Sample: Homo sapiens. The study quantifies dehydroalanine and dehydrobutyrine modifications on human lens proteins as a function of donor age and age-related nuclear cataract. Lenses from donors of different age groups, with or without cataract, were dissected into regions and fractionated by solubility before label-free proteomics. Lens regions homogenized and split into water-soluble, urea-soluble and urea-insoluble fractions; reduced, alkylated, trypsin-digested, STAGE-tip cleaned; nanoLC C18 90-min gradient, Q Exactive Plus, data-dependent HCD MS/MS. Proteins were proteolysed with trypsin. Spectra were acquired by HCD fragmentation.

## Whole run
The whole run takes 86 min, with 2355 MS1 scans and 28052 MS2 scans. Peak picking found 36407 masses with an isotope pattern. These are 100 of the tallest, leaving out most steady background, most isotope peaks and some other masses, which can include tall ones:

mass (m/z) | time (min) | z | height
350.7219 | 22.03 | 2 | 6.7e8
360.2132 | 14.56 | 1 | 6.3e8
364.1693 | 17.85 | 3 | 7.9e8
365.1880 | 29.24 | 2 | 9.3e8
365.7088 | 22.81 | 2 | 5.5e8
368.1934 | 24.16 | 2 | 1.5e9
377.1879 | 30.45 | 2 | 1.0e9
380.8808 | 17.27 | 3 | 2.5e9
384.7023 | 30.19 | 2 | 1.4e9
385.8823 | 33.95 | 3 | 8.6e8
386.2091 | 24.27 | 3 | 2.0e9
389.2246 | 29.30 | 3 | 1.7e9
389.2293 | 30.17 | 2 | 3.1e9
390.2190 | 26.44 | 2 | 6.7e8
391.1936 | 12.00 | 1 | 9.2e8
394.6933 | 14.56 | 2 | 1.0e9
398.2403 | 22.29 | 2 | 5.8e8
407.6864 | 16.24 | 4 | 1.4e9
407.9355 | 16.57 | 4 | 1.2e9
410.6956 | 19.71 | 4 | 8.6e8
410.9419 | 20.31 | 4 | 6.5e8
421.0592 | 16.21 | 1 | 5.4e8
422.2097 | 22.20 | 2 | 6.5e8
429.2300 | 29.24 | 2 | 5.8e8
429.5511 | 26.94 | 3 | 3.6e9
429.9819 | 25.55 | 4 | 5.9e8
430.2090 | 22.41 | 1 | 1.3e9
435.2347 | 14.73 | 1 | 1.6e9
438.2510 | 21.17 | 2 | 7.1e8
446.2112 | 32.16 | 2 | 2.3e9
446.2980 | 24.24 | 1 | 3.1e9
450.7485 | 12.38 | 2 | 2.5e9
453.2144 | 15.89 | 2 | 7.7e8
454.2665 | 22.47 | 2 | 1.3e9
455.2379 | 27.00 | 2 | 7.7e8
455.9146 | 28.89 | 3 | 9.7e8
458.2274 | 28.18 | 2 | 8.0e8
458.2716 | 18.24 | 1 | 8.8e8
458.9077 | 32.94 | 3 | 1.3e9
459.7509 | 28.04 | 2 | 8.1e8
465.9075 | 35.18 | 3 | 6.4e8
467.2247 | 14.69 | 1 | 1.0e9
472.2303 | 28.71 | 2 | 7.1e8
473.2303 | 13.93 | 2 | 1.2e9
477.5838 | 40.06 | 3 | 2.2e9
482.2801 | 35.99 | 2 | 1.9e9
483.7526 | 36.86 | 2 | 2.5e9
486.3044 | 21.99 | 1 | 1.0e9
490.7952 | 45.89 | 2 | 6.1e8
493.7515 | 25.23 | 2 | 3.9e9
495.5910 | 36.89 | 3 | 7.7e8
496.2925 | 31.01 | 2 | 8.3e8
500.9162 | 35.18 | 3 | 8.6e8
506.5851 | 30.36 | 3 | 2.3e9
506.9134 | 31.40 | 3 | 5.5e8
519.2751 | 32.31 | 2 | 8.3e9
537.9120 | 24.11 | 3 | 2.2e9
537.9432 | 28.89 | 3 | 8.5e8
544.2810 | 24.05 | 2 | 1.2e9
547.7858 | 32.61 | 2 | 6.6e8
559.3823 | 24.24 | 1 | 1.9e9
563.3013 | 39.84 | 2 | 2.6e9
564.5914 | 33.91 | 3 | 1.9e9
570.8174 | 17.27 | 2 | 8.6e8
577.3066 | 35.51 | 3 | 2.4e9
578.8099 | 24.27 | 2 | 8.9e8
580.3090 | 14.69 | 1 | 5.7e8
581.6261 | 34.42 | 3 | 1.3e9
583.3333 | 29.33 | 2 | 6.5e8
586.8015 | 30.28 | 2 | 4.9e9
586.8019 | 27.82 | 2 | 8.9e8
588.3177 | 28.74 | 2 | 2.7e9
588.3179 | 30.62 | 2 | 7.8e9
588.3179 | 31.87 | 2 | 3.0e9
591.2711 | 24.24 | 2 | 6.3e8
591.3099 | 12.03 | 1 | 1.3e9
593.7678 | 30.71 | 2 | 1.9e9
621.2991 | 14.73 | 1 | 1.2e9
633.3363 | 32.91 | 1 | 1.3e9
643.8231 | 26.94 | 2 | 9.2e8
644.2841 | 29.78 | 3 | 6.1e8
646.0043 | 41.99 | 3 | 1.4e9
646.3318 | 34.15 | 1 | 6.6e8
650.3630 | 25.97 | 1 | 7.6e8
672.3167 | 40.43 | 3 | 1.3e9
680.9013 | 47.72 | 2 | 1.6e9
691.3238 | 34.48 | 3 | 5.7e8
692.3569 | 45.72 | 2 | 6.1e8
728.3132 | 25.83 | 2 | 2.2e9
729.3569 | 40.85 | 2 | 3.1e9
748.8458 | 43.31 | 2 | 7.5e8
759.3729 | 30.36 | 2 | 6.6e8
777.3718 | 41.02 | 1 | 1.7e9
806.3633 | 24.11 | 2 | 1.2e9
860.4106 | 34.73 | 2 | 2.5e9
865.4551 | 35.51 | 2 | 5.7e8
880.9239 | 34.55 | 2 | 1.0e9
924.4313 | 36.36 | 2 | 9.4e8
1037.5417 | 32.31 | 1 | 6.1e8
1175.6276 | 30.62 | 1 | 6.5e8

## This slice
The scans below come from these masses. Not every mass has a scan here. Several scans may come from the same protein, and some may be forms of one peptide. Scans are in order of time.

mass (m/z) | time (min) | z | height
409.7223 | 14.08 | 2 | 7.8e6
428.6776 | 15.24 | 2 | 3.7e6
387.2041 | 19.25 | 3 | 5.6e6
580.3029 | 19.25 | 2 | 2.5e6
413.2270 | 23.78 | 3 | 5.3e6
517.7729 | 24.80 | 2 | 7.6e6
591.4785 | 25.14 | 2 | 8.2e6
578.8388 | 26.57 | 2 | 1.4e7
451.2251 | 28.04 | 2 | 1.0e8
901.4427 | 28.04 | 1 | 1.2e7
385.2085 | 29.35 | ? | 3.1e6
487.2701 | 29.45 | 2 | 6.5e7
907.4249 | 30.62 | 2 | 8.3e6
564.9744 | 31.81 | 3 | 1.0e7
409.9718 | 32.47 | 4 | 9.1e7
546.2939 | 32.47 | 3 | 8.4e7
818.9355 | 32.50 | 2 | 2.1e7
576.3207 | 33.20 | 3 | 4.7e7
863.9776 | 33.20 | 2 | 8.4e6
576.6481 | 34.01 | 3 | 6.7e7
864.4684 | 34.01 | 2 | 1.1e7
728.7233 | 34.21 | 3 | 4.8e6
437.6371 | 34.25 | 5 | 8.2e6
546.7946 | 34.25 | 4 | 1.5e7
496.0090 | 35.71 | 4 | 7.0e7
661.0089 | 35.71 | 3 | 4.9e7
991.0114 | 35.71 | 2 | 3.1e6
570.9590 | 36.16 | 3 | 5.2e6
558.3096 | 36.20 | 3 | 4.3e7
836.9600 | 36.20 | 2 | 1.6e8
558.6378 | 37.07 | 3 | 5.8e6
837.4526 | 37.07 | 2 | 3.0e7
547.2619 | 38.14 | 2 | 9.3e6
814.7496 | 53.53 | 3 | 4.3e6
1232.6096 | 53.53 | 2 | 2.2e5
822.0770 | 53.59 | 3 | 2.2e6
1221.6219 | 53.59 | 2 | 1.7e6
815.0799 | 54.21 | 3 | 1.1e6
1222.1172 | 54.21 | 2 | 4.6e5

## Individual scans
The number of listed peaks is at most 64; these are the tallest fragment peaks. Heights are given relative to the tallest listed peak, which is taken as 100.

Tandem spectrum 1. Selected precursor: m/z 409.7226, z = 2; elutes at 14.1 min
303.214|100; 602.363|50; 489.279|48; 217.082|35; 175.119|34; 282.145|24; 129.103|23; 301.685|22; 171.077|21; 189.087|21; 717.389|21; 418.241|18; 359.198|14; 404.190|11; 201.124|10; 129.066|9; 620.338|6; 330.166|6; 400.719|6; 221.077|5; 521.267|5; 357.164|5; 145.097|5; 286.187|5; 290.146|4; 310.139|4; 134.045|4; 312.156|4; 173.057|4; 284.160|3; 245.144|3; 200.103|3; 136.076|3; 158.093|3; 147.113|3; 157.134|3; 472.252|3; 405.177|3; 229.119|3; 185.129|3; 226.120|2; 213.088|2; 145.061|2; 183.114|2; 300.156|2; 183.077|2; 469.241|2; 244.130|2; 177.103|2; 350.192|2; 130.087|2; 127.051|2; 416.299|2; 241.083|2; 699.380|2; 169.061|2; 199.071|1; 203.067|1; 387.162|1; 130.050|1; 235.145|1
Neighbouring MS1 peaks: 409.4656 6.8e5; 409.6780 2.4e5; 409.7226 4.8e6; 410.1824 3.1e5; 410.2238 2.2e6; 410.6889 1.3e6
Ranking: {"TDLADKR": 0.99}
Identified fragments:
157.134,internal LA-CO
158.093,y1-NH3
175.119,y1
185.129,internal LA
189.087,a2
199.071,b2-H2O
201.124,internal DL-CO
217.082,b2
229.119,internal DL
244.130,internal DK
245.144,y4++
286.187,y2-NH3
300.156,internal DLA
301.685,y5++
303.214,y2
312.156,b3-H2O
330.166,b3
350.192,y6-H2O++
359.198,y6++
400.719,precursor-H2O++
418.241,y3
472.252,y4-NH3
489.279,y4
602.363,y5
699.380,y6-H2O
717.389,y6

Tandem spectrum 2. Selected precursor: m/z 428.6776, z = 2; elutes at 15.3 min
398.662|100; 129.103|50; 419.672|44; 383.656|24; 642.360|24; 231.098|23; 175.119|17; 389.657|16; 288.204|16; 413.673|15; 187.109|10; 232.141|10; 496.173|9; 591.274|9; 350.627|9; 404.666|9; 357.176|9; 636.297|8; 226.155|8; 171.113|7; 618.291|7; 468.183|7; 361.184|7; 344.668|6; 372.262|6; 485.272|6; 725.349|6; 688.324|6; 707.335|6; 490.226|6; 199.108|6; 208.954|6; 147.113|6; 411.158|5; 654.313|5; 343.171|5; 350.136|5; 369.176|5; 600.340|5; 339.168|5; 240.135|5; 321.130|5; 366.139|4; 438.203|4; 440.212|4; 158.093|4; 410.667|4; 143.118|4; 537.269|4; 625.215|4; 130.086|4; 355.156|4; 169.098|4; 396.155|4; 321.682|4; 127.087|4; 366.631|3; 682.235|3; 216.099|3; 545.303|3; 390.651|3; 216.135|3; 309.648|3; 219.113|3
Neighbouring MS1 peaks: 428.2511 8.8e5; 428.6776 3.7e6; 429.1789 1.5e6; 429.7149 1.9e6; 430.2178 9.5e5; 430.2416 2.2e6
Ranking: unknown

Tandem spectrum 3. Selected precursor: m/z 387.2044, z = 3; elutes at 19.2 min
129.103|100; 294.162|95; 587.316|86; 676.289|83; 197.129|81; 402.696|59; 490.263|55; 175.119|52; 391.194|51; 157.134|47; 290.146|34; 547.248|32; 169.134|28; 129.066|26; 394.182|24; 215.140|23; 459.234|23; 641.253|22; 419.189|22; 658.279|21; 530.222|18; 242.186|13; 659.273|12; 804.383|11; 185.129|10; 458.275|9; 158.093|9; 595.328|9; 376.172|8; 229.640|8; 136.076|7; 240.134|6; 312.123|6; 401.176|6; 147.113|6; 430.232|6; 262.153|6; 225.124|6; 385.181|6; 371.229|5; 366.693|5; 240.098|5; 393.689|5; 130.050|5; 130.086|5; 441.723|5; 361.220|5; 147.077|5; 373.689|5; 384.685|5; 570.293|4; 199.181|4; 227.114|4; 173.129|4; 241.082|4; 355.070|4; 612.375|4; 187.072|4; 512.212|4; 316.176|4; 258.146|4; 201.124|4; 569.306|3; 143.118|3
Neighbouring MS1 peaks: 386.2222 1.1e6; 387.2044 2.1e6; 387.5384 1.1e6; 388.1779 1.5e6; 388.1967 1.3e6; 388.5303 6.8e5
Ranking: {"EILKEQEN[+0.9840]R": 0.99}
Identified fragments:
158.093,y1-NH3
175.119,y1
215.140,a2
225.124,b2-H2O
290.146,y2
371.229,internal LKE
393.689,y6-H2O++
394.182,y6-NH3++
401.176,y3-H2O
402.696,y6++
419.189,y3
459.234,y7++
530.222,y4-NH3
547.248,y4
658.279,y5-H2O
676.289,y5
804.383,y6

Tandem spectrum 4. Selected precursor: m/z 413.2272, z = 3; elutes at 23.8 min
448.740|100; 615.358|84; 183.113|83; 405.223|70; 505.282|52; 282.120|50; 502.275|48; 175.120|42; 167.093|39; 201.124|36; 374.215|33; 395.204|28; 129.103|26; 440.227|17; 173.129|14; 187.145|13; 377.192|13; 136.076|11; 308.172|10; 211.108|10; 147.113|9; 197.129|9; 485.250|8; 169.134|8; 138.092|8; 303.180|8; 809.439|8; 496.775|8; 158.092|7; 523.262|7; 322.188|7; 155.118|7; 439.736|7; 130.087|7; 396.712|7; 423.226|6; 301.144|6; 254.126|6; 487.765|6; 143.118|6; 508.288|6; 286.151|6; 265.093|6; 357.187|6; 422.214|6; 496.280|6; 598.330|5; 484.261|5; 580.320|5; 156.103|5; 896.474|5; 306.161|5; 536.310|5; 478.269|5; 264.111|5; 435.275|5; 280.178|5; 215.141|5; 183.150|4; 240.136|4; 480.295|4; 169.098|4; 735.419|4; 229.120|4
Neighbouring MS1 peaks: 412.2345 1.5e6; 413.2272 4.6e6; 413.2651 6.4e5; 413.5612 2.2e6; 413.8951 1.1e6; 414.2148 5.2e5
Ranking: {"EVLSH[+57.0215]LQAQR": 0.90}
Identified fragments:
158.092,y1-NH3
175.120,y1
201.124,a2
211.108,b2-H2O
229.120,b2
254.126,internal SH[+57.0215]-CO
264.111,internal SH[+57.0215]-H2O
280.178,internal H[+57.0215]L-CO
282.120,internal SH[+57.0215]
286.151,y2-NH3
303.180,y2
308.172,internal H[+57.0215]L
357.187,y3-NH3
374.215,y3
377.192,internal LSH[+57.0215]-H2O
395.204,internal LSH[+57.0215]
396.712,y6-NH3++
405.223,y6++
439.736,y7-H2O++
440.227,y7-NH3++
448.740,y7++
484.261,y4-H2O
485.250,y4-NH3
496.280,y8-H2O++
502.275,y4
505.282,y8++
508.288,internal LSH[+57.0215]L
523.262,internal SH[+57.0215]LQ
598.330,y5-NH3
615.358,y5
809.439,y6
896.474,y7

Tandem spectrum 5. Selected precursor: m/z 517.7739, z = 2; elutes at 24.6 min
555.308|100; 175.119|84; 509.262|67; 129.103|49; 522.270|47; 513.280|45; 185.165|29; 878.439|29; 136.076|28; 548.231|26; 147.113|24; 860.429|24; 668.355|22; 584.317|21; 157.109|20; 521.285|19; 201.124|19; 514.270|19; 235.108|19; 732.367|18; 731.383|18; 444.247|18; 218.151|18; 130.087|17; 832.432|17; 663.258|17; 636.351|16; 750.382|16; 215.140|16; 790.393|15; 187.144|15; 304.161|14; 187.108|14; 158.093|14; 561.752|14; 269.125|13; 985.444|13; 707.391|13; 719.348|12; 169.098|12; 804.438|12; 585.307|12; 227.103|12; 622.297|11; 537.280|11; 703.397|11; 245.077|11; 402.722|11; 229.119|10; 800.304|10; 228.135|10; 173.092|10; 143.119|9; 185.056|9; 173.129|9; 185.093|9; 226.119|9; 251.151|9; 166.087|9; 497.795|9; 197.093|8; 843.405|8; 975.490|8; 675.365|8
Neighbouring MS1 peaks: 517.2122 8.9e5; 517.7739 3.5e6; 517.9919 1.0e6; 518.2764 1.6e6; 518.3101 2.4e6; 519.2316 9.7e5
Ranking: {"RQLDAFQ[+0.9840]R": 0.99}
Identified fragments:
157.109,y1-H2O
158.093,y1-NH3
175.119,y1
304.161,y2
509.262,precursor-NH3++
513.280,b4
522.270,y4
584.317,b5
731.383,b6
732.367,y6-H2O
750.382,y6
832.432,a7
843.405,b7-NH3
860.429,b7
878.439,y7

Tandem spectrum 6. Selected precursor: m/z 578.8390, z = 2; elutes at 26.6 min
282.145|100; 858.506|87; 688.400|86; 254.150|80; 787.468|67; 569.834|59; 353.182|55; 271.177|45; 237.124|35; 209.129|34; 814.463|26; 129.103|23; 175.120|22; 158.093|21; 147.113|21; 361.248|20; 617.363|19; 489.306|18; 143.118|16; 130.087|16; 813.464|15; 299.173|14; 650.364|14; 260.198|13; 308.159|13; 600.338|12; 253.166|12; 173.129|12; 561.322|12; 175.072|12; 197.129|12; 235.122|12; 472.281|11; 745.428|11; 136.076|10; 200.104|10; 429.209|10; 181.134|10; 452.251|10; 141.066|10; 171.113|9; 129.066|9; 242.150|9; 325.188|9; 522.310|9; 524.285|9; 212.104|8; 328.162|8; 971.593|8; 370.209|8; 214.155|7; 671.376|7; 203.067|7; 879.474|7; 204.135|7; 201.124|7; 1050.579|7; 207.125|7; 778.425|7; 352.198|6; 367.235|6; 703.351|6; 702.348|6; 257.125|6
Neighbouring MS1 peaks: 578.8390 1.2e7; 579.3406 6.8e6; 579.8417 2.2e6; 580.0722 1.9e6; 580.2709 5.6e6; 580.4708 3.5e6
Ranking: {"[+57.0215]-QLAVAQQTLK": 0.45}
Identified fragments:
129.103,y1-H2O
130.087,y1-NH3
143.118,internal AV-CO
147.113,y1
158.093,a1
171.113,internal AV
200.104,internal AQ
242.150,internal AVA
257.125,internal QQ
260.198,y2
271.177,a2
282.145,b2-NH3
299.173,b2
328.162,internal AQQ
352.198,b3-H2O
353.182,b3-NH3
361.248,y3
370.209,b3
429.209,internal AQQT
452.251,b4-NH3
472.281,y4-NH3
489.306,y4
522.310,b5-H2O
569.834,precursor-H2O++
600.338,y5-NH3
617.363,y5
650.364,b6-H2O
671.376,y6-NH3
688.400,y6
778.425,b7-H2O
787.468,y7
858.506,y8
879.474,b8-H2O
971.593,y9

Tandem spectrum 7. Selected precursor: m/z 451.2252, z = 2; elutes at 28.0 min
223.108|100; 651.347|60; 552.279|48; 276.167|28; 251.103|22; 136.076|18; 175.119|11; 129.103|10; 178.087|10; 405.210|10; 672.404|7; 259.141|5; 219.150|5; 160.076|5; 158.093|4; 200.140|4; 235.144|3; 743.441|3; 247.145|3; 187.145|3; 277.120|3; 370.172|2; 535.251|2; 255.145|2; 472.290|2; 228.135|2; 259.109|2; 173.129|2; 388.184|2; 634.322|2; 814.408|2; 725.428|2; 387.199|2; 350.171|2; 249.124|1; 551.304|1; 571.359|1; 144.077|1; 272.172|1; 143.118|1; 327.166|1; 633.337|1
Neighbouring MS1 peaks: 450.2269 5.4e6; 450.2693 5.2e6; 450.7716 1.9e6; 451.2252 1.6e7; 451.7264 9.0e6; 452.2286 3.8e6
Ranking: {"SYVFQ[+0.9840]TR": 0.99}
Identified fragments:
136.076,Imm-Y
158.093,y1-NH3
175.119,y1
219.150,internal VF-CO
223.108,a2
247.145,internal VF
249.124,internal FQ[+0.9840]-CO
251.103,b2
259.141,y2-NH3
276.167,y2
277.120,internal FQ[+0.9840]
350.171,b3
387.199,y3-H2O
388.184,y3-NH3
405.210,y3
535.251,y4-NH3
552.279,y4
633.337,y5-H2O
634.322,y5-NH3
651.347,y5
814.408,y6

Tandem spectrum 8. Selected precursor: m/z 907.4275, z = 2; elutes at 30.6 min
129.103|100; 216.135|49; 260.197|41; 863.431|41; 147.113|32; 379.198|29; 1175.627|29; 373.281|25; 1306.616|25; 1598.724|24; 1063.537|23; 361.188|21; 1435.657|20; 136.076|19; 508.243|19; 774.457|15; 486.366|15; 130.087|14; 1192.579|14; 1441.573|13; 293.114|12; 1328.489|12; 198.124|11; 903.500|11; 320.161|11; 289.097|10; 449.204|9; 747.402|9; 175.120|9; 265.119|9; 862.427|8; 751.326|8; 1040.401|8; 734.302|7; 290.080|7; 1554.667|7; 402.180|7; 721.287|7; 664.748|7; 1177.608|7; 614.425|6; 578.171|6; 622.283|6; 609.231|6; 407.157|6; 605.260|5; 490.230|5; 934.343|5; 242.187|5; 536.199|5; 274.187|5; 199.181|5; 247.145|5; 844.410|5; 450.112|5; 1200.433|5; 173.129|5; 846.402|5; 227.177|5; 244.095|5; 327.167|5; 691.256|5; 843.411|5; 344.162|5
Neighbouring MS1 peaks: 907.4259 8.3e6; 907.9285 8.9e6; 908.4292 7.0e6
Ranking: {"SKYENEC[+57.0215]EC[+57.0215]QLLLK": 0.99}
Identified fragments:
129.103,y1-H2O
130.087,y1-NH3
136.076,Imm-Y
147.113,y1
198.124,b2-H2O
199.181,internal LL-CO
216.135,b2
227.177,internal LL
242.187,y2-H2O
244.095,internal EN
260.197,y2
265.119,internal YE-CO
289.097,internal C[+57.0215]Q
290.080,internal EC[+57.0215]
293.114,internal YE
361.188,b3-H2O
373.281,y3
379.198,b3
402.180,internal C[+57.0215]QL
407.157,internal YEN
450.112,internal C[+57.0215]EC[+57.0215]
486.366,y4
490.230,b4-H2O
508.243,b4
536.199,internal YENE
578.171,internal C[+57.0215]EC[+57.0215]Q
605.260,b5-NH3
614.425,y5
622.283,b5
664.748,b10++
721.287,b11++
734.302,b6-NH3
751.326,b6
774.457,y6
903.500,y7
1040.401,b8
1063.537,y8
1192.579,y9
1200.433,b9
1306.616,y10
1328.489,b10
1435.657,y11
1441.573,b11
1554.667,b12
1598.724,y12

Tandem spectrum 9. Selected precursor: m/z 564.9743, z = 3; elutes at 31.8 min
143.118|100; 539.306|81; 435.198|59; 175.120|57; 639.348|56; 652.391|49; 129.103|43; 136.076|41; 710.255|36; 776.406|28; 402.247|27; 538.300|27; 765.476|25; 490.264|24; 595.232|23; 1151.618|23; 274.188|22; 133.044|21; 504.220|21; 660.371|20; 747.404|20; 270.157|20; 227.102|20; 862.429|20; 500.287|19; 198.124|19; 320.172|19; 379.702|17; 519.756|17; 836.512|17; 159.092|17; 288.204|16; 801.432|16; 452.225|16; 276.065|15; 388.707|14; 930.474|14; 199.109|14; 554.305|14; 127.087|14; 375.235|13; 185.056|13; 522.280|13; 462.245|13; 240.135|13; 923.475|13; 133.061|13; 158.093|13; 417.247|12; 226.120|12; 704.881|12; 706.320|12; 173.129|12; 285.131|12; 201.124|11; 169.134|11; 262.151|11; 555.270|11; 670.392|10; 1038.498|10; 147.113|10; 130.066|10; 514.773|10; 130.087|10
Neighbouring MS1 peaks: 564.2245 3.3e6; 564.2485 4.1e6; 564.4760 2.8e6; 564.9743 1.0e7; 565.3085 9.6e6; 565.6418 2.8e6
Ranking: {"[+57.0215]-LNKEADEALLHNLR": 0.75}
Identified fragments:
143.118,a1
158.093,y1-NH3
175.120,y1
198.124,b3-H2O++
270.157,y4++
288.204,y2
402.247,y3
522.280,y4-NH3
539.306,y4
652.391,y5
704.881,y12++
765.476,y6
836.512,y7
1151.618,y10

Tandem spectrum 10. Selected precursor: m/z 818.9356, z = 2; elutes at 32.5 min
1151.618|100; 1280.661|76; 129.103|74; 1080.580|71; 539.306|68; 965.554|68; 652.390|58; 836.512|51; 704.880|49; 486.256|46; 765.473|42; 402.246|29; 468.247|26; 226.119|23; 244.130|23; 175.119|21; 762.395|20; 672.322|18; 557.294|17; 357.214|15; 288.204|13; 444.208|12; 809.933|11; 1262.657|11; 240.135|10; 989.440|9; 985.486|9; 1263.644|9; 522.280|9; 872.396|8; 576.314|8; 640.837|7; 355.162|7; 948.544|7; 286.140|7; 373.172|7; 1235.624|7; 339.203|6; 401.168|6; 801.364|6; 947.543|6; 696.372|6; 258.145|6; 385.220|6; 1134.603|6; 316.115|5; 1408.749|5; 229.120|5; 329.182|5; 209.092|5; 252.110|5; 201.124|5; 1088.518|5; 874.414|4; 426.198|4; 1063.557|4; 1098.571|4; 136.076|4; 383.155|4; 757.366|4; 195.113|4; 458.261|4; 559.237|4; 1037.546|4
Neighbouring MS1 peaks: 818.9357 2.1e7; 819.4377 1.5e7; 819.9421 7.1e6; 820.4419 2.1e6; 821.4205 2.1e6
Ranking: {"LN[+0.9840]KEADEALLHNLR": 0.99}
Identified fragments:
175.119,y1
201.124,a2
229.120,b2
240.135,internal KE-H2O
244.130,internal N[+0.9840]K
252.110,internal HN
258.145,internal KE
288.204,y2
316.115,internal EAD
329.182,internal KEA
339.203,b3-H2O
355.162,internal N[+0.9840]KE-H2O
357.214,b3
373.172,internal N[+0.9840]KE
385.220,y3-NH3
402.246,y3
444.208,internal N[+0.9840]KEA
458.261,a4
468.247,b4-H2O
486.256,b4
522.280,y4-NH3
539.306,y4
557.294,b5
576.314,y10++
640.837,y11++
652.390,y5
672.322,b6
696.372,y12-NH3++
704.880,y12++
762.395,y13++
765.473,y6
801.364,b7
809.933,precursor-H2O++
836.512,y7
872.396,b8
947.543,y8-H2O
948.544,y8-H2O isotope
965.554,y8
985.486,b9
1063.557,y9-NH3
1080.580,y9
1098.571,b10
1151.618,y10
1235.624,b11
1262.657,y11-H2O
1263.644,y11-NH3
1280.661,y11
1408.749,y12

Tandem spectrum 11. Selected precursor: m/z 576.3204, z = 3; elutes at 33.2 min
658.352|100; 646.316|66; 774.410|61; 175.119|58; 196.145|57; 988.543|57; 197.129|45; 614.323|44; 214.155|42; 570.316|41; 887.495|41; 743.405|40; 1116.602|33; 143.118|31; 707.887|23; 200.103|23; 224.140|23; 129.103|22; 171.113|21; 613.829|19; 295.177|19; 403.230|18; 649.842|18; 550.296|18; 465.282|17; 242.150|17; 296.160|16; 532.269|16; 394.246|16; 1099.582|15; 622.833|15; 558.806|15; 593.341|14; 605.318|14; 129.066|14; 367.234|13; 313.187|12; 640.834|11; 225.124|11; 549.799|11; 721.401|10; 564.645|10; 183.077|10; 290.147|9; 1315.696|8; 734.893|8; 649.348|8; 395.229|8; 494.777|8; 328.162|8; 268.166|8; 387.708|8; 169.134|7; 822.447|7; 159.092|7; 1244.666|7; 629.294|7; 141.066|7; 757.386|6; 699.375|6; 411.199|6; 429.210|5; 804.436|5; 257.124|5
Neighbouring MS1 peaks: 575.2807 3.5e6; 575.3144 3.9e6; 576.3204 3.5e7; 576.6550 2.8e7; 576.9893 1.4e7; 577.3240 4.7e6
Ranking: {"QLAVAQQTLKNELDR": 0.99}
Identified fragments:
143.118,internal AV-CO
171.113,internal AV
175.119,y1
200.103,internal AQ
214.155,a2
224.140,b2-H2O
225.124,b2-NH3
242.150,b2
257.124,internal QQ
290.147,y2
295.177,b3-H2O
296.160,b3-NH3
313.187,b3
328.162,internal AQQ
387.708,y6++
394.246,b4-H2O
395.229,b4-NH3
403.230,y3
429.210,internal AQQT
465.282,b5-H2O
494.777,y8++
532.269,y4
549.799,y9-H2O++
550.296,y9-NH3++
558.806,y9++
570.316,precursor-H2O+++
593.341,b6-H2O
613.829,y10-H2O++
614.323,y10-NH3++
622.833,y10++
629.294,y5-NH3
646.316,y5
649.348,y11-H2O++
649.842,y11-NH3++
658.352,y11++
699.375,y12-NH3++
707.887,y12++
721.401,b7-H2O
734.893,y13-NH3++
743.405,y13++
757.386,y6-NH3
774.410,y6
822.447,b8-H2O
887.495,y7
988.543,y8
1099.582,y9-NH3
1116.602,y9
1244.666,y10
1315.696,y11

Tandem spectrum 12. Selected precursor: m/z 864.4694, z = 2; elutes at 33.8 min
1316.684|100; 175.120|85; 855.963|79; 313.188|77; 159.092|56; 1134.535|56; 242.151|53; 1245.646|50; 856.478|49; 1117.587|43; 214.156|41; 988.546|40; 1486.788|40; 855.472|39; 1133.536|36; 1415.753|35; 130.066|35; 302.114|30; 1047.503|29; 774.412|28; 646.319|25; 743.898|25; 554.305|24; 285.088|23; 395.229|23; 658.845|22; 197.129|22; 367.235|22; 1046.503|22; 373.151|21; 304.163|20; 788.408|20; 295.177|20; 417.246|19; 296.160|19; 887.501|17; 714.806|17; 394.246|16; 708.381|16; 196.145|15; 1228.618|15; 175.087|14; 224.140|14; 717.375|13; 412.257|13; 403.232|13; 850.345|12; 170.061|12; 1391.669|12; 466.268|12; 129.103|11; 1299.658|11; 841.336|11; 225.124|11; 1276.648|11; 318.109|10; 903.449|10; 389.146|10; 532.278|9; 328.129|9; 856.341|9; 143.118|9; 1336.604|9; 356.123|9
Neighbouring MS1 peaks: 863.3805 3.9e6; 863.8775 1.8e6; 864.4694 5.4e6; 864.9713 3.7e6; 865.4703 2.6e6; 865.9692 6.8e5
Relative to scan 11, the neutral mass is about 0.98 Da heavier. Recurring here: that scan's b3, y1, y3, y4, y5, y6, y7 and y8. Moved by the same mass, divided by the ion's charge: scan 11's y9 to 1117.587, y10 to 1245.646, y11 to 1316.684, y11++ to 658.845, y12++ to 708.381.
Ranking: {"QLAVAQQ[+0.9840]TLKNELDR": 0.99}
Identified fragments:
175.120,y1
214.156,a2
224.140,b2-H2O
225.124,b2-NH3
242.151,b2
295.177,b3-H2O
296.160,b3-NH3
313.188,b3
394.246,b4-H2O
395.229,b4-NH3
403.232,y3
412.257,b4
466.268,b5-NH3
532.278,y4
646.319,y5
658.845,y11++
708.381,y12++
743.898,y13++
774.412,y6
855.472,precursor-H2O++
855.963,precursor-NH3++
887.501,y7
988.546,y8
1117.587,y9
1228.618,y10-NH3
1245.646,y10
1299.658,y11-NH3
1316.684,y11
1415.753,y12
1486.788,y13

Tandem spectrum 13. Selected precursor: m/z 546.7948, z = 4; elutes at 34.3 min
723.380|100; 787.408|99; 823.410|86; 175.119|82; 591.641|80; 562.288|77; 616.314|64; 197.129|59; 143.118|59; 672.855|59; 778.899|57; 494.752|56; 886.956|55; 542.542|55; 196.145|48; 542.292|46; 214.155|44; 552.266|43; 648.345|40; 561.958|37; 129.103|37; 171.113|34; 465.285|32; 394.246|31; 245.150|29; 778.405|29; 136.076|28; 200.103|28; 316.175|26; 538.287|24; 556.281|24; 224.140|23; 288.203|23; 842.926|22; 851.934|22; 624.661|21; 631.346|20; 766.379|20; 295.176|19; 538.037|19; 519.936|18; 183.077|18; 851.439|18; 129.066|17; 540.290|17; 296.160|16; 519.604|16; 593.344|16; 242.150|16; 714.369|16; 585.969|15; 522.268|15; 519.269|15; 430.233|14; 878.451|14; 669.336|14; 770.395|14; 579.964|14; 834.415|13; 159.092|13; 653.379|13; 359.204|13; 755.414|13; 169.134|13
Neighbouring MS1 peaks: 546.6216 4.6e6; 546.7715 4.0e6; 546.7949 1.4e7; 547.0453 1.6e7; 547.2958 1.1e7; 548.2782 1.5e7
Against scan 12, this peptide measures about 456.23 Da heavier. Recurring here: scan 12's b2 and y1. Moved by the same mass, divided by the ion's charge: that scan's y11++ to 886.956 (y14++ here).
Ranking: {"QLAVAQQTLKN[+0.9840]ELDRYHR": 0.99}
Identified fragments:
136.076,Imm-Y
143.118,internal AV-CO
171.113,internal AV
175.119,y1
200.103,internal AQ
214.155,a2
224.140,b2-H2O
242.150,b2
295.176,b3-H2O
296.160,b3-NH3
316.175,y4++
394.246,b4-H2O
430.233,y6++
465.285,b5-H2O
494.752,y7++
542.292,precursor-H2O++++
542.542,precursor-NH3++++
552.266,y8++
591.641,y14+++
593.344,b6-H2O
616.314,y9++
624.661,y15+++
631.346,y4
648.345,y16+++
672.855,y10++
714.369,y11-H2O++
723.380,y11++
778.405,y12-H2O++
778.899,y12-NH3++
787.408,y12++
842.926,y13-NH3++
851.439,y13++
851.934,y13++ isotope
878.451,y14-NH3++
886.956,y14++

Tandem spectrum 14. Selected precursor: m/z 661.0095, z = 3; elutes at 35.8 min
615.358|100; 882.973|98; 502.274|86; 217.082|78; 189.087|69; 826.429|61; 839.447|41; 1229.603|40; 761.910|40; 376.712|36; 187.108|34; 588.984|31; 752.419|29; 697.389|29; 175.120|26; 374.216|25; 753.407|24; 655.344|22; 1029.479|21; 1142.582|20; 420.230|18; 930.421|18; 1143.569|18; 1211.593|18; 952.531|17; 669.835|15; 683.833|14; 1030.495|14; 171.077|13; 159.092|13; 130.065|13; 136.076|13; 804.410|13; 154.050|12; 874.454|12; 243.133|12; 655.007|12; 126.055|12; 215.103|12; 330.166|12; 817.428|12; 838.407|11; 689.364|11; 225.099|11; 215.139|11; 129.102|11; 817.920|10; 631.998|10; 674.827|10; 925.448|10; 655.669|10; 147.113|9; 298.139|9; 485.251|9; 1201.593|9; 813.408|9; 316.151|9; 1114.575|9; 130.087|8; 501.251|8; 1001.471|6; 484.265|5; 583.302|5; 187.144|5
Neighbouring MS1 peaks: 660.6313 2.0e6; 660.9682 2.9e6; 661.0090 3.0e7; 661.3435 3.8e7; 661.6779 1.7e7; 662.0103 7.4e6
Relative to scan 4, the neutral mass is about 743.35 Da heavier. Recurring here: scan 4's y1, y3, y4 and y5.
Ranking: {"SQ[+0.9840]LEEGREVLSHLQAQR": 0.98}
Identified fragments:
175.120,y1
189.087,a2
215.139,internal Q[+0.9840]L-CO
217.082,b2
225.099,internal SH
243.133,internal Q[+0.9840]L
330.166,b3
374.216,y3
376.712,y6++
420.230,y7++
484.265,y4-H2O
485.251,y4-NH3
502.274,y4
588.984,y15+++
615.358,y5
631.998,y16+++
655.007,precursor-H2O+++
655.344,precursor-H2O+++ isotope
674.827,b12-H2O++
683.833,b12++
697.389,y12++
752.419,y6
753.407,y13-NH3++
761.910,y13++
804.410,b14++
817.428,y14-H2O++
817.920,y14-NH3++
826.429,y14++
839.447,y7
874.454,y15-NH3++
882.973,y15++
930.421,b8
952.531,y8
1029.479,b9
1114.575,a10
1142.582,b10
1211.593,b11-H2O
1229.603,b11

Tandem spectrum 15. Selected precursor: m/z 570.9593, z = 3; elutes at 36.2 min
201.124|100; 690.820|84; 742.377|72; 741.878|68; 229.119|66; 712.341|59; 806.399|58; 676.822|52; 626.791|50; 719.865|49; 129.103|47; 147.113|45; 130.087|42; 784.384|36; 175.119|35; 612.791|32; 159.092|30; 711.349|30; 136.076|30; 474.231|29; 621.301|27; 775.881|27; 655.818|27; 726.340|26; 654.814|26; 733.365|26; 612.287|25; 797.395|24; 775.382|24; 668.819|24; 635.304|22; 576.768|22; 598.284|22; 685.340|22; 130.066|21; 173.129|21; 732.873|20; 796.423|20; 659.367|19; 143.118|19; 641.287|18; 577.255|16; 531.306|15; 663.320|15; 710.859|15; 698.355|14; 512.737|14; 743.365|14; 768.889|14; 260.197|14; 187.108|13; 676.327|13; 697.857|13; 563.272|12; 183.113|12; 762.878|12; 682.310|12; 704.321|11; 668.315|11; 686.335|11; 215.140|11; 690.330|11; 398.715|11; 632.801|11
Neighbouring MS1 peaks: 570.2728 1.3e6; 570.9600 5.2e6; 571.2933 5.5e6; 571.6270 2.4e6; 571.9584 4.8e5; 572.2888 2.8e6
Ranking: {"VELQAQTTTLEQAIK with a calcium ion in place of two protons (+37.947 Da) (unlocalised)": 0.40}
Identified fragments:
129.103,y1-H2O
130.087,y1-NH3
147.113,y1
201.124,a2
229.119,b2
260.197,y2
612.791,y11-NH3++
621.301,y11++
676.327,y12-H2O++
676.822,y12-NH3++
685.340,y12++
732.873,y13-H2O++
733.365,y13-NH3++
741.878,y13++
742.377,y13++ isotope
797.395,y14-H2O++
806.399,y14++

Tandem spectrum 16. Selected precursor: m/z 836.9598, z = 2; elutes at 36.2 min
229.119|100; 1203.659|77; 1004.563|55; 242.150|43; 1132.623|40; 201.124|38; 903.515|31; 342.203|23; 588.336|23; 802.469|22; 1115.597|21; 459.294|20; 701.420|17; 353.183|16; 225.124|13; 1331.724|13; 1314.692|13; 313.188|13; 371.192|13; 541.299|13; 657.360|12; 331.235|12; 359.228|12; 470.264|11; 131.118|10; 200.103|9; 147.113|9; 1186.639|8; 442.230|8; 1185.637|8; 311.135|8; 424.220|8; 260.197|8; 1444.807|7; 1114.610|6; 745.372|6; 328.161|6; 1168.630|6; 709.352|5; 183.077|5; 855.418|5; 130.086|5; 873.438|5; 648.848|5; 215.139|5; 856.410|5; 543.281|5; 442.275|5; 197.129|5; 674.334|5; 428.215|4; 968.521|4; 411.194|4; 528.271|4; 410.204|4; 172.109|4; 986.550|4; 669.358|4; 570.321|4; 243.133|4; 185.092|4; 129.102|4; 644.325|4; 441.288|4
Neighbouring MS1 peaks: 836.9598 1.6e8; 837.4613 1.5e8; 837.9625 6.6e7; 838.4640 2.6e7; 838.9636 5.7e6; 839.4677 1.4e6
Ranking: {"VELQAQTTTLEQAIK": 0.99}
Identified fragments:
129.102,y1-H2O
130.086,y1-NH3
147.113,y1
172.109,internal QA-CO
197.129,internal TL-H2O
200.103,internal QA
201.124,a2
215.139,internal TL
225.124,internal EL-H2O
229.119,b2
242.150,internal LQ
243.133,internal EL
260.197,y2
313.188,internal LQA
328.161,internal QAQ
331.235,y3
342.203,b3
353.183,internal ELQ-H2O
371.192,internal ELQ
442.230,internal ELQA
459.294,y4
470.264,b4
541.299,b5
570.321,y5-H2O
588.336,y5
657.360,y12-H2O++
669.358,b6
701.420,y6
802.469,y7
903.515,y8
986.550,y9-H2O
1004.563,y9
1114.610,y10-H2O
1115.597,y10-NH3
1132.623,y10
1186.639,y11-NH3
1203.659,y11
1314.692,y12-NH3
1331.724,y12
1444.807,y13

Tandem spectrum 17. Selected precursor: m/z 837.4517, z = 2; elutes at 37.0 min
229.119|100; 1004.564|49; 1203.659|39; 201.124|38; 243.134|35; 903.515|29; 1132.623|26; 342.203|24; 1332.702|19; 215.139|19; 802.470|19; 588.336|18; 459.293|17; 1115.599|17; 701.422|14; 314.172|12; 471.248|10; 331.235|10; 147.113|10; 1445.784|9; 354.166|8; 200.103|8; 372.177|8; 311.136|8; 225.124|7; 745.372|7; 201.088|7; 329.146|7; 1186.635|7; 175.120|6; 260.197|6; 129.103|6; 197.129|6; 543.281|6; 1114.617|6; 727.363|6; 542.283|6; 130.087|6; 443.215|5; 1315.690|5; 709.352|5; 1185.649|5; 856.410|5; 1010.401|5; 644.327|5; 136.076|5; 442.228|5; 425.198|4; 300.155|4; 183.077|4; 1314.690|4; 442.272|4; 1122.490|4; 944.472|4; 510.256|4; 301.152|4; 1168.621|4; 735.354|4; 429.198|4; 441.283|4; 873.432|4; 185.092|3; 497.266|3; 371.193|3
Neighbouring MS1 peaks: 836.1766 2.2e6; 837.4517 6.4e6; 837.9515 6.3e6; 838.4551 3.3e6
Against scan 16, this peptide measures about 0.98 Da heavier. Recurring here: scan 16's y4, y5, y6, y7, y8, y9, y10 and y11. Shifted by that mass: that scan's b4 to 471.248, b5 to 542.283, y12 to 1332.702, y13 to 1445.784.
Ranking: {"VELQ[+0.9840]AQTTTLEQAIK": 0.99}
Identified fragments:
129.103,y1-H2O
130.087,y1-NH3
147.113,y1
197.129,internal TL-H2O
200.103,internal AQ
201.088,internal Q[+0.9840]A
201.124,a2
215.139,internal TL
225.124,internal EL-H2O
229.119,b2
243.134,internal EL
260.197,y2
301.152,internal AQT
314.172,internal LQ[+0.9840]A
329.146,internal Q[+0.9840]AQ
331.235,y3
342.203,b3
354.166,internal ELQ[+0.9840]-H2O
371.193,internal LEQ
372.177,internal ELQ[+0.9840]
441.283,y4-H2O
442.228,internal LQ[+0.9840]AQ
443.215,internal ELQ[+0.9840]A
459.293,y4
471.248,b4
542.283,b5
588.336,y5
701.422,y6
802.470,y7
903.515,y8
1004.564,y9
1114.617,y10-H2O
1115.599,y10-NH3
1132.623,y10
1185.649,y11-H2O
1186.635,y11-NH3
1203.659,y11
1314.690,y12-H2O
1315.690,y12-H2O isotope
1332.702,y12
1445.784,y13

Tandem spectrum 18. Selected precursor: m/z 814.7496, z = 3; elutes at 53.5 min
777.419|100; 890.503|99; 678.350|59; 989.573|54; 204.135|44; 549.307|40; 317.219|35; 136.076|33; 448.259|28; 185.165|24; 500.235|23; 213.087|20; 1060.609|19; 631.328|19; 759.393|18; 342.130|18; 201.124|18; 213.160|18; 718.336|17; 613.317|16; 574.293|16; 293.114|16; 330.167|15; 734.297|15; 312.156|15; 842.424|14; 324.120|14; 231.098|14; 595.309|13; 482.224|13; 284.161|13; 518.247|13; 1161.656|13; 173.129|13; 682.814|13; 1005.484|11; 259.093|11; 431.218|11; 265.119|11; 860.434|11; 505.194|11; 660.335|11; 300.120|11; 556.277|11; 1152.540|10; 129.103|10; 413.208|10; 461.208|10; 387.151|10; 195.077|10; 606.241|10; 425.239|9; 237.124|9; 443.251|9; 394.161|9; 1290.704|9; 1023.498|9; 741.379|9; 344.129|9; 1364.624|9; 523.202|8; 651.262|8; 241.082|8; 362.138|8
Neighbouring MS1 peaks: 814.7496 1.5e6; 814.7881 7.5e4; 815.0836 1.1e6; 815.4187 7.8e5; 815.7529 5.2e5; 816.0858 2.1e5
Ranking: {"ISTESIQTYEETAVIVETMIGK": 0.99}
Identified fragments:
129.103,y1-H2O
136.076,Imm-Y
173.129,a2
185.165,internal VI-CO
201.124,b2
204.135,y2
213.087,internal TE-H2O
213.160,internal VI
231.098,internal TE
237.124,internal TY-CO
241.082,internal EE-H2O
259.093,internal EE
265.119,internal TY
284.161,b3-H2O
293.114,internal YE
312.156,internal ESI-H2O
317.219,y3
330.167,internal ESI
344.129,internal ETM-H2O
362.138,internal ETM
394.161,internal TYE
413.208,b4-H2O
431.218,b4
443.251,internal IVET
448.259,y4
461.208,internal VETM
500.235,b5-H2O
518.247,b5
523.202,internal TYEE
549.307,y5
613.317,b6-H2O
631.328,b6
660.335,y6-H2O
678.350,y6
741.379,b7-H2O
759.393,b7
777.419,y7
842.424,y15++
860.434,b8
890.503,y8
989.573,y9
1005.484,b9-H2O
1023.498,b9
1060.609,y10
1152.540,b10
1161.656,y11
1290.704,y12
1364.624,b12-H2O

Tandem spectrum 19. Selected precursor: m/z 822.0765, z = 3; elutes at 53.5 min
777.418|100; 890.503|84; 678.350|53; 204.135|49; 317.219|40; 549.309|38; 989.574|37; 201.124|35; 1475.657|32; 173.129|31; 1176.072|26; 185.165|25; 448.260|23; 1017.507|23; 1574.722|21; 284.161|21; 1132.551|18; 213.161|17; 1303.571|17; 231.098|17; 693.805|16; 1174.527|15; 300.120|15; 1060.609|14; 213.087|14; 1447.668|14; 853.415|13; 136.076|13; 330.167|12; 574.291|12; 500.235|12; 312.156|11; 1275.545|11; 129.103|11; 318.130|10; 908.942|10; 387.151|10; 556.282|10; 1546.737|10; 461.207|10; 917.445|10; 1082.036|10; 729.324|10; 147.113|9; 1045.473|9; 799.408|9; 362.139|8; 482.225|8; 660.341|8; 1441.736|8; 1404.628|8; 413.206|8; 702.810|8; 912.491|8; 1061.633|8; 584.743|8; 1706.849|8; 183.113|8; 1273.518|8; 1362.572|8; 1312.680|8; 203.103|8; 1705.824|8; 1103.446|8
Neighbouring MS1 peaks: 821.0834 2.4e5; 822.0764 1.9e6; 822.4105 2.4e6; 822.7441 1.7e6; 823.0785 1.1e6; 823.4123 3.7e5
Relative to scan 18, the neutral mass is about 21.98 Da heavier. Recurring here: that scan's y3, y4, y5, y6, y7, y8, y9 and y10. Shifted by that mass, divided by the ion's charge: scan 18's b10 to 1174.527, y15++ to 853.415.
Ranking: {"ISTESIQTYEETAVIVETMIGK + a sodium ion in place of a proton (+21.982 Da) (site open)": 0.90}
Identified fragments:
129.103,y1-H2O
136.076,Imm-Y
147.113,y1
173.129,a2
183.113,b2-H2O
185.165,internal VI-CO
201.124,b2
203.103,internal TE-CO
204.135,y2
213.087,internal TE-H2O
213.161,internal VI
231.098,internal TE
284.161,b3-H2O
300.120,internal STE-H2O
312.156,internal ESI-H2O
317.219,y3
318.130,internal STE
330.167,internal ESI
362.139,internal ETM
413.206,b4-H2O
448.260,y4
461.207,internal VETM
500.235,b5-H2O
549.309,y5
660.341,y6-H2O
678.350,y6
777.418,y7
853.415,y15++
890.503,y8
908.942,y16-NH3++
917.445,y16++
989.574,y9
1017.507,y18++
1060.609,y10
1082.036,y19++
1132.551,y20++
1174.527,b10
1176.072,y21++
1303.571,b11
1404.628,b12
1441.736,y13
1447.668,a13
1475.657,b13
1546.737,a14
1574.722,b14
1705.824,y15

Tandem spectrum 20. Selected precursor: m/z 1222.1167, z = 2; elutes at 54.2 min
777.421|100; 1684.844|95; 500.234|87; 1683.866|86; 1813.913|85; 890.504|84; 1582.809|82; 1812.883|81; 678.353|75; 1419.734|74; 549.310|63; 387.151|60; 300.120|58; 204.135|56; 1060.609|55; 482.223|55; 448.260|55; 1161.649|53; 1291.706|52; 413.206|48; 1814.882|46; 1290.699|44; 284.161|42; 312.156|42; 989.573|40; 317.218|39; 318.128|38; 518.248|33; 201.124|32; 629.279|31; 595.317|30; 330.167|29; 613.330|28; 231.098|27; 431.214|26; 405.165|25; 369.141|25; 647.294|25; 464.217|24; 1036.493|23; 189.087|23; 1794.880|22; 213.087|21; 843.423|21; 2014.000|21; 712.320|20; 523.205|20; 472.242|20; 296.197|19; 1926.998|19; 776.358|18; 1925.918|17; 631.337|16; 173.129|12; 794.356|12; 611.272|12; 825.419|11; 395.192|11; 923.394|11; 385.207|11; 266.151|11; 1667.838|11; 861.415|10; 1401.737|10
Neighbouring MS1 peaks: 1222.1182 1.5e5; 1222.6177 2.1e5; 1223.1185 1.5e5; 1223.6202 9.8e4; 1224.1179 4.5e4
Relative to scan 18, this peptide measures about 0.99 Da heavier. Shared peaks include scan 18's y5, y6, y7, y8, y9, y10, y11 and y12. Moved by the same mass: that scan's b8 to 861.415.
Ranking: {"ISTESIQ[+0.9840]TYEETAVIVETMIGK": 0.90}
Identified fragments:
173.129,a2
189.087,internal ST
201.124,b2
204.135,y2
213.087,internal TE-H2O
231.098,internal TE
284.161,b3-H2O
300.120,internal STE-H2O
312.156,internal ESI-H2O
317.218,y3
318.128,internal STE
330.167,internal ESI
405.165,internal STES
413.206,b4-H2O
431.214,b4
448.260,y4
500.234,b5-H2O
518.248,b5
523.205,internal Q[+0.9840]TYE
549.310,y5
631.337,b6
678.353,y6
777.421,y7
861.415,b8
890.504,y8
989.573,y9
1060.609,y10
1161.649,y11
1290.699,y12
1291.706,y12 isotope
1401.737,y13-H2O
1419.734,y13
1582.809,y14
1683.866,y15
1794.880,y16-H2O
1812.883,y16

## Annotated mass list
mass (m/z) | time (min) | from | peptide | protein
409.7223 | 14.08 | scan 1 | TDLADKR | RAB6A (or a close relative)
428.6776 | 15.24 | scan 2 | unknown | -
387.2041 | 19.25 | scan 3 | EILKEQEN[+0.9840]R | PARK7
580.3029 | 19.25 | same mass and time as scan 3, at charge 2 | EILKEQEN[+0.9840]R | PARK7
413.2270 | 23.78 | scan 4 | EVLSH[+57.0215]LQAQR | BFSP1
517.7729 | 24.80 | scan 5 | RQLDAFQ[+0.9840]R | BFSP1
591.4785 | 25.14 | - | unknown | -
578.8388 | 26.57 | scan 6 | [+57.0215]-QLAVAQQTLK (only a guess) | BFSP1, if the peptide is right
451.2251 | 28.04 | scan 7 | SYVFQ[+0.9840]TR | BFSP1
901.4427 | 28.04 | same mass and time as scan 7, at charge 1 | SYVFQ[+0.9840]TR | BFSP1
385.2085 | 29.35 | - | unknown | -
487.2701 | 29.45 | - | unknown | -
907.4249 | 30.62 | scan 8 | SKYENEC[+57.0215]EC[+57.0215]QLLLK | BFSP1
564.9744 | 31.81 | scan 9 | [+57.0215]-LNKEADEALLHNLR (uncertain) | BFSP1, if the peptide is right
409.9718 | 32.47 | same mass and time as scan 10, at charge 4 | LN[+0.9840]KEADEALLHNLR | BFSP1
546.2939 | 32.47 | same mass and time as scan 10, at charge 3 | LN[+0.9840]KEADEALLHNLR | BFSP1
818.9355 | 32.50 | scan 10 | LN[+0.9840]KEADEALLHNLR | BFSP1
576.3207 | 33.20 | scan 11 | QLAVAQQTLKNELDR | BFSP1
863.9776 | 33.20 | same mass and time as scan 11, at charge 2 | QLAVAQQTLKNELDR | BFSP1
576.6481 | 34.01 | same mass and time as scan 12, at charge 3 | QLAVAQQ[+0.9840]TLKNELDR | BFSP1
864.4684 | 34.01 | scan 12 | QLAVAQQ[+0.9840]TLKNELDR | BFSP1
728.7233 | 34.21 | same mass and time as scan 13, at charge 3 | QLAVAQQTLKN[+0.9840]ELDRYHR | BFSP1
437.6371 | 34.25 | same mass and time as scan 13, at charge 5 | QLAVAQQTLKN[+0.9840]ELDRYHR | BFSP1
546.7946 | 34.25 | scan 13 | QLAVAQQTLKN[+0.9840]ELDRYHR | BFSP1
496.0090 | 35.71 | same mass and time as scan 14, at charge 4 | SQ[+0.9840]LEEGREVLSHLQAQR | BFSP1
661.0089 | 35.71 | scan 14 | SQ[+0.9840]LEEGREVLSHLQAQR | BFSP1
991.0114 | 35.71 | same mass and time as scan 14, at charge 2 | SQ[+0.9840]LEEGREVLSHLQAQR | BFSP1
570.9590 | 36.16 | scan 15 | VELQAQTTTLEQAIK with a calcium ion in place of two protons (+37.947 Da); the site is not settled (only a guess) | BFSP1, if the peptide is right
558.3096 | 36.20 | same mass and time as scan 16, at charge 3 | VELQAQTTTLEQAIK | BFSP1
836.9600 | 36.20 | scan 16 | VELQAQTTTLEQAIK | BFSP1
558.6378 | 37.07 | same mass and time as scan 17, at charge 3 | VELQ[+0.9840]AQTTTLEQAIK | BFSP1
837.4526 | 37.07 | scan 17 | VELQ[+0.9840]AQTTTLEQAIK | BFSP1
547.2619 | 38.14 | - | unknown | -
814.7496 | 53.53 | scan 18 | ISTESIQTYEETAVIVETMIGK | BFSP1
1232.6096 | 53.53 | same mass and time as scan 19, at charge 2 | ISTESIQTYEETAVIVETMIGK with a sodium ion in place of a proton (+21.982 Da) (unlocalised) | BFSP1
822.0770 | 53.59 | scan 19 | ISTESIQTYEETAVIVETMIGK with a sodium ion in place of a proton (+21.982 Da); the site is not settled | BFSP1
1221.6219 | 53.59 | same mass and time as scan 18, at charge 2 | ISTESIQTYEETAVIVETMIGK | BFSP1
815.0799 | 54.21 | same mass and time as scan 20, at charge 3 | ISTESIQ[+0.9840]TYEETAVIVETMIGK | BFSP1
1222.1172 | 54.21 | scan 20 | ISTESIQ[+0.9840]TYEETAVIVETMIGK | BFSP1

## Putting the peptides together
- Scans 4, 5, 7, 8, 10, 11, 12, 13, 14, 16, 17, 18, 19 and 20: 10 peptides of Filensin (BFSP1, Q12934). These scans cover residues 5-11, 70-77, 125-138, 144-157, 223-254, 294-311 and 631-652 of its 665 residues. Scans 6, 9 and 15 may belong here too.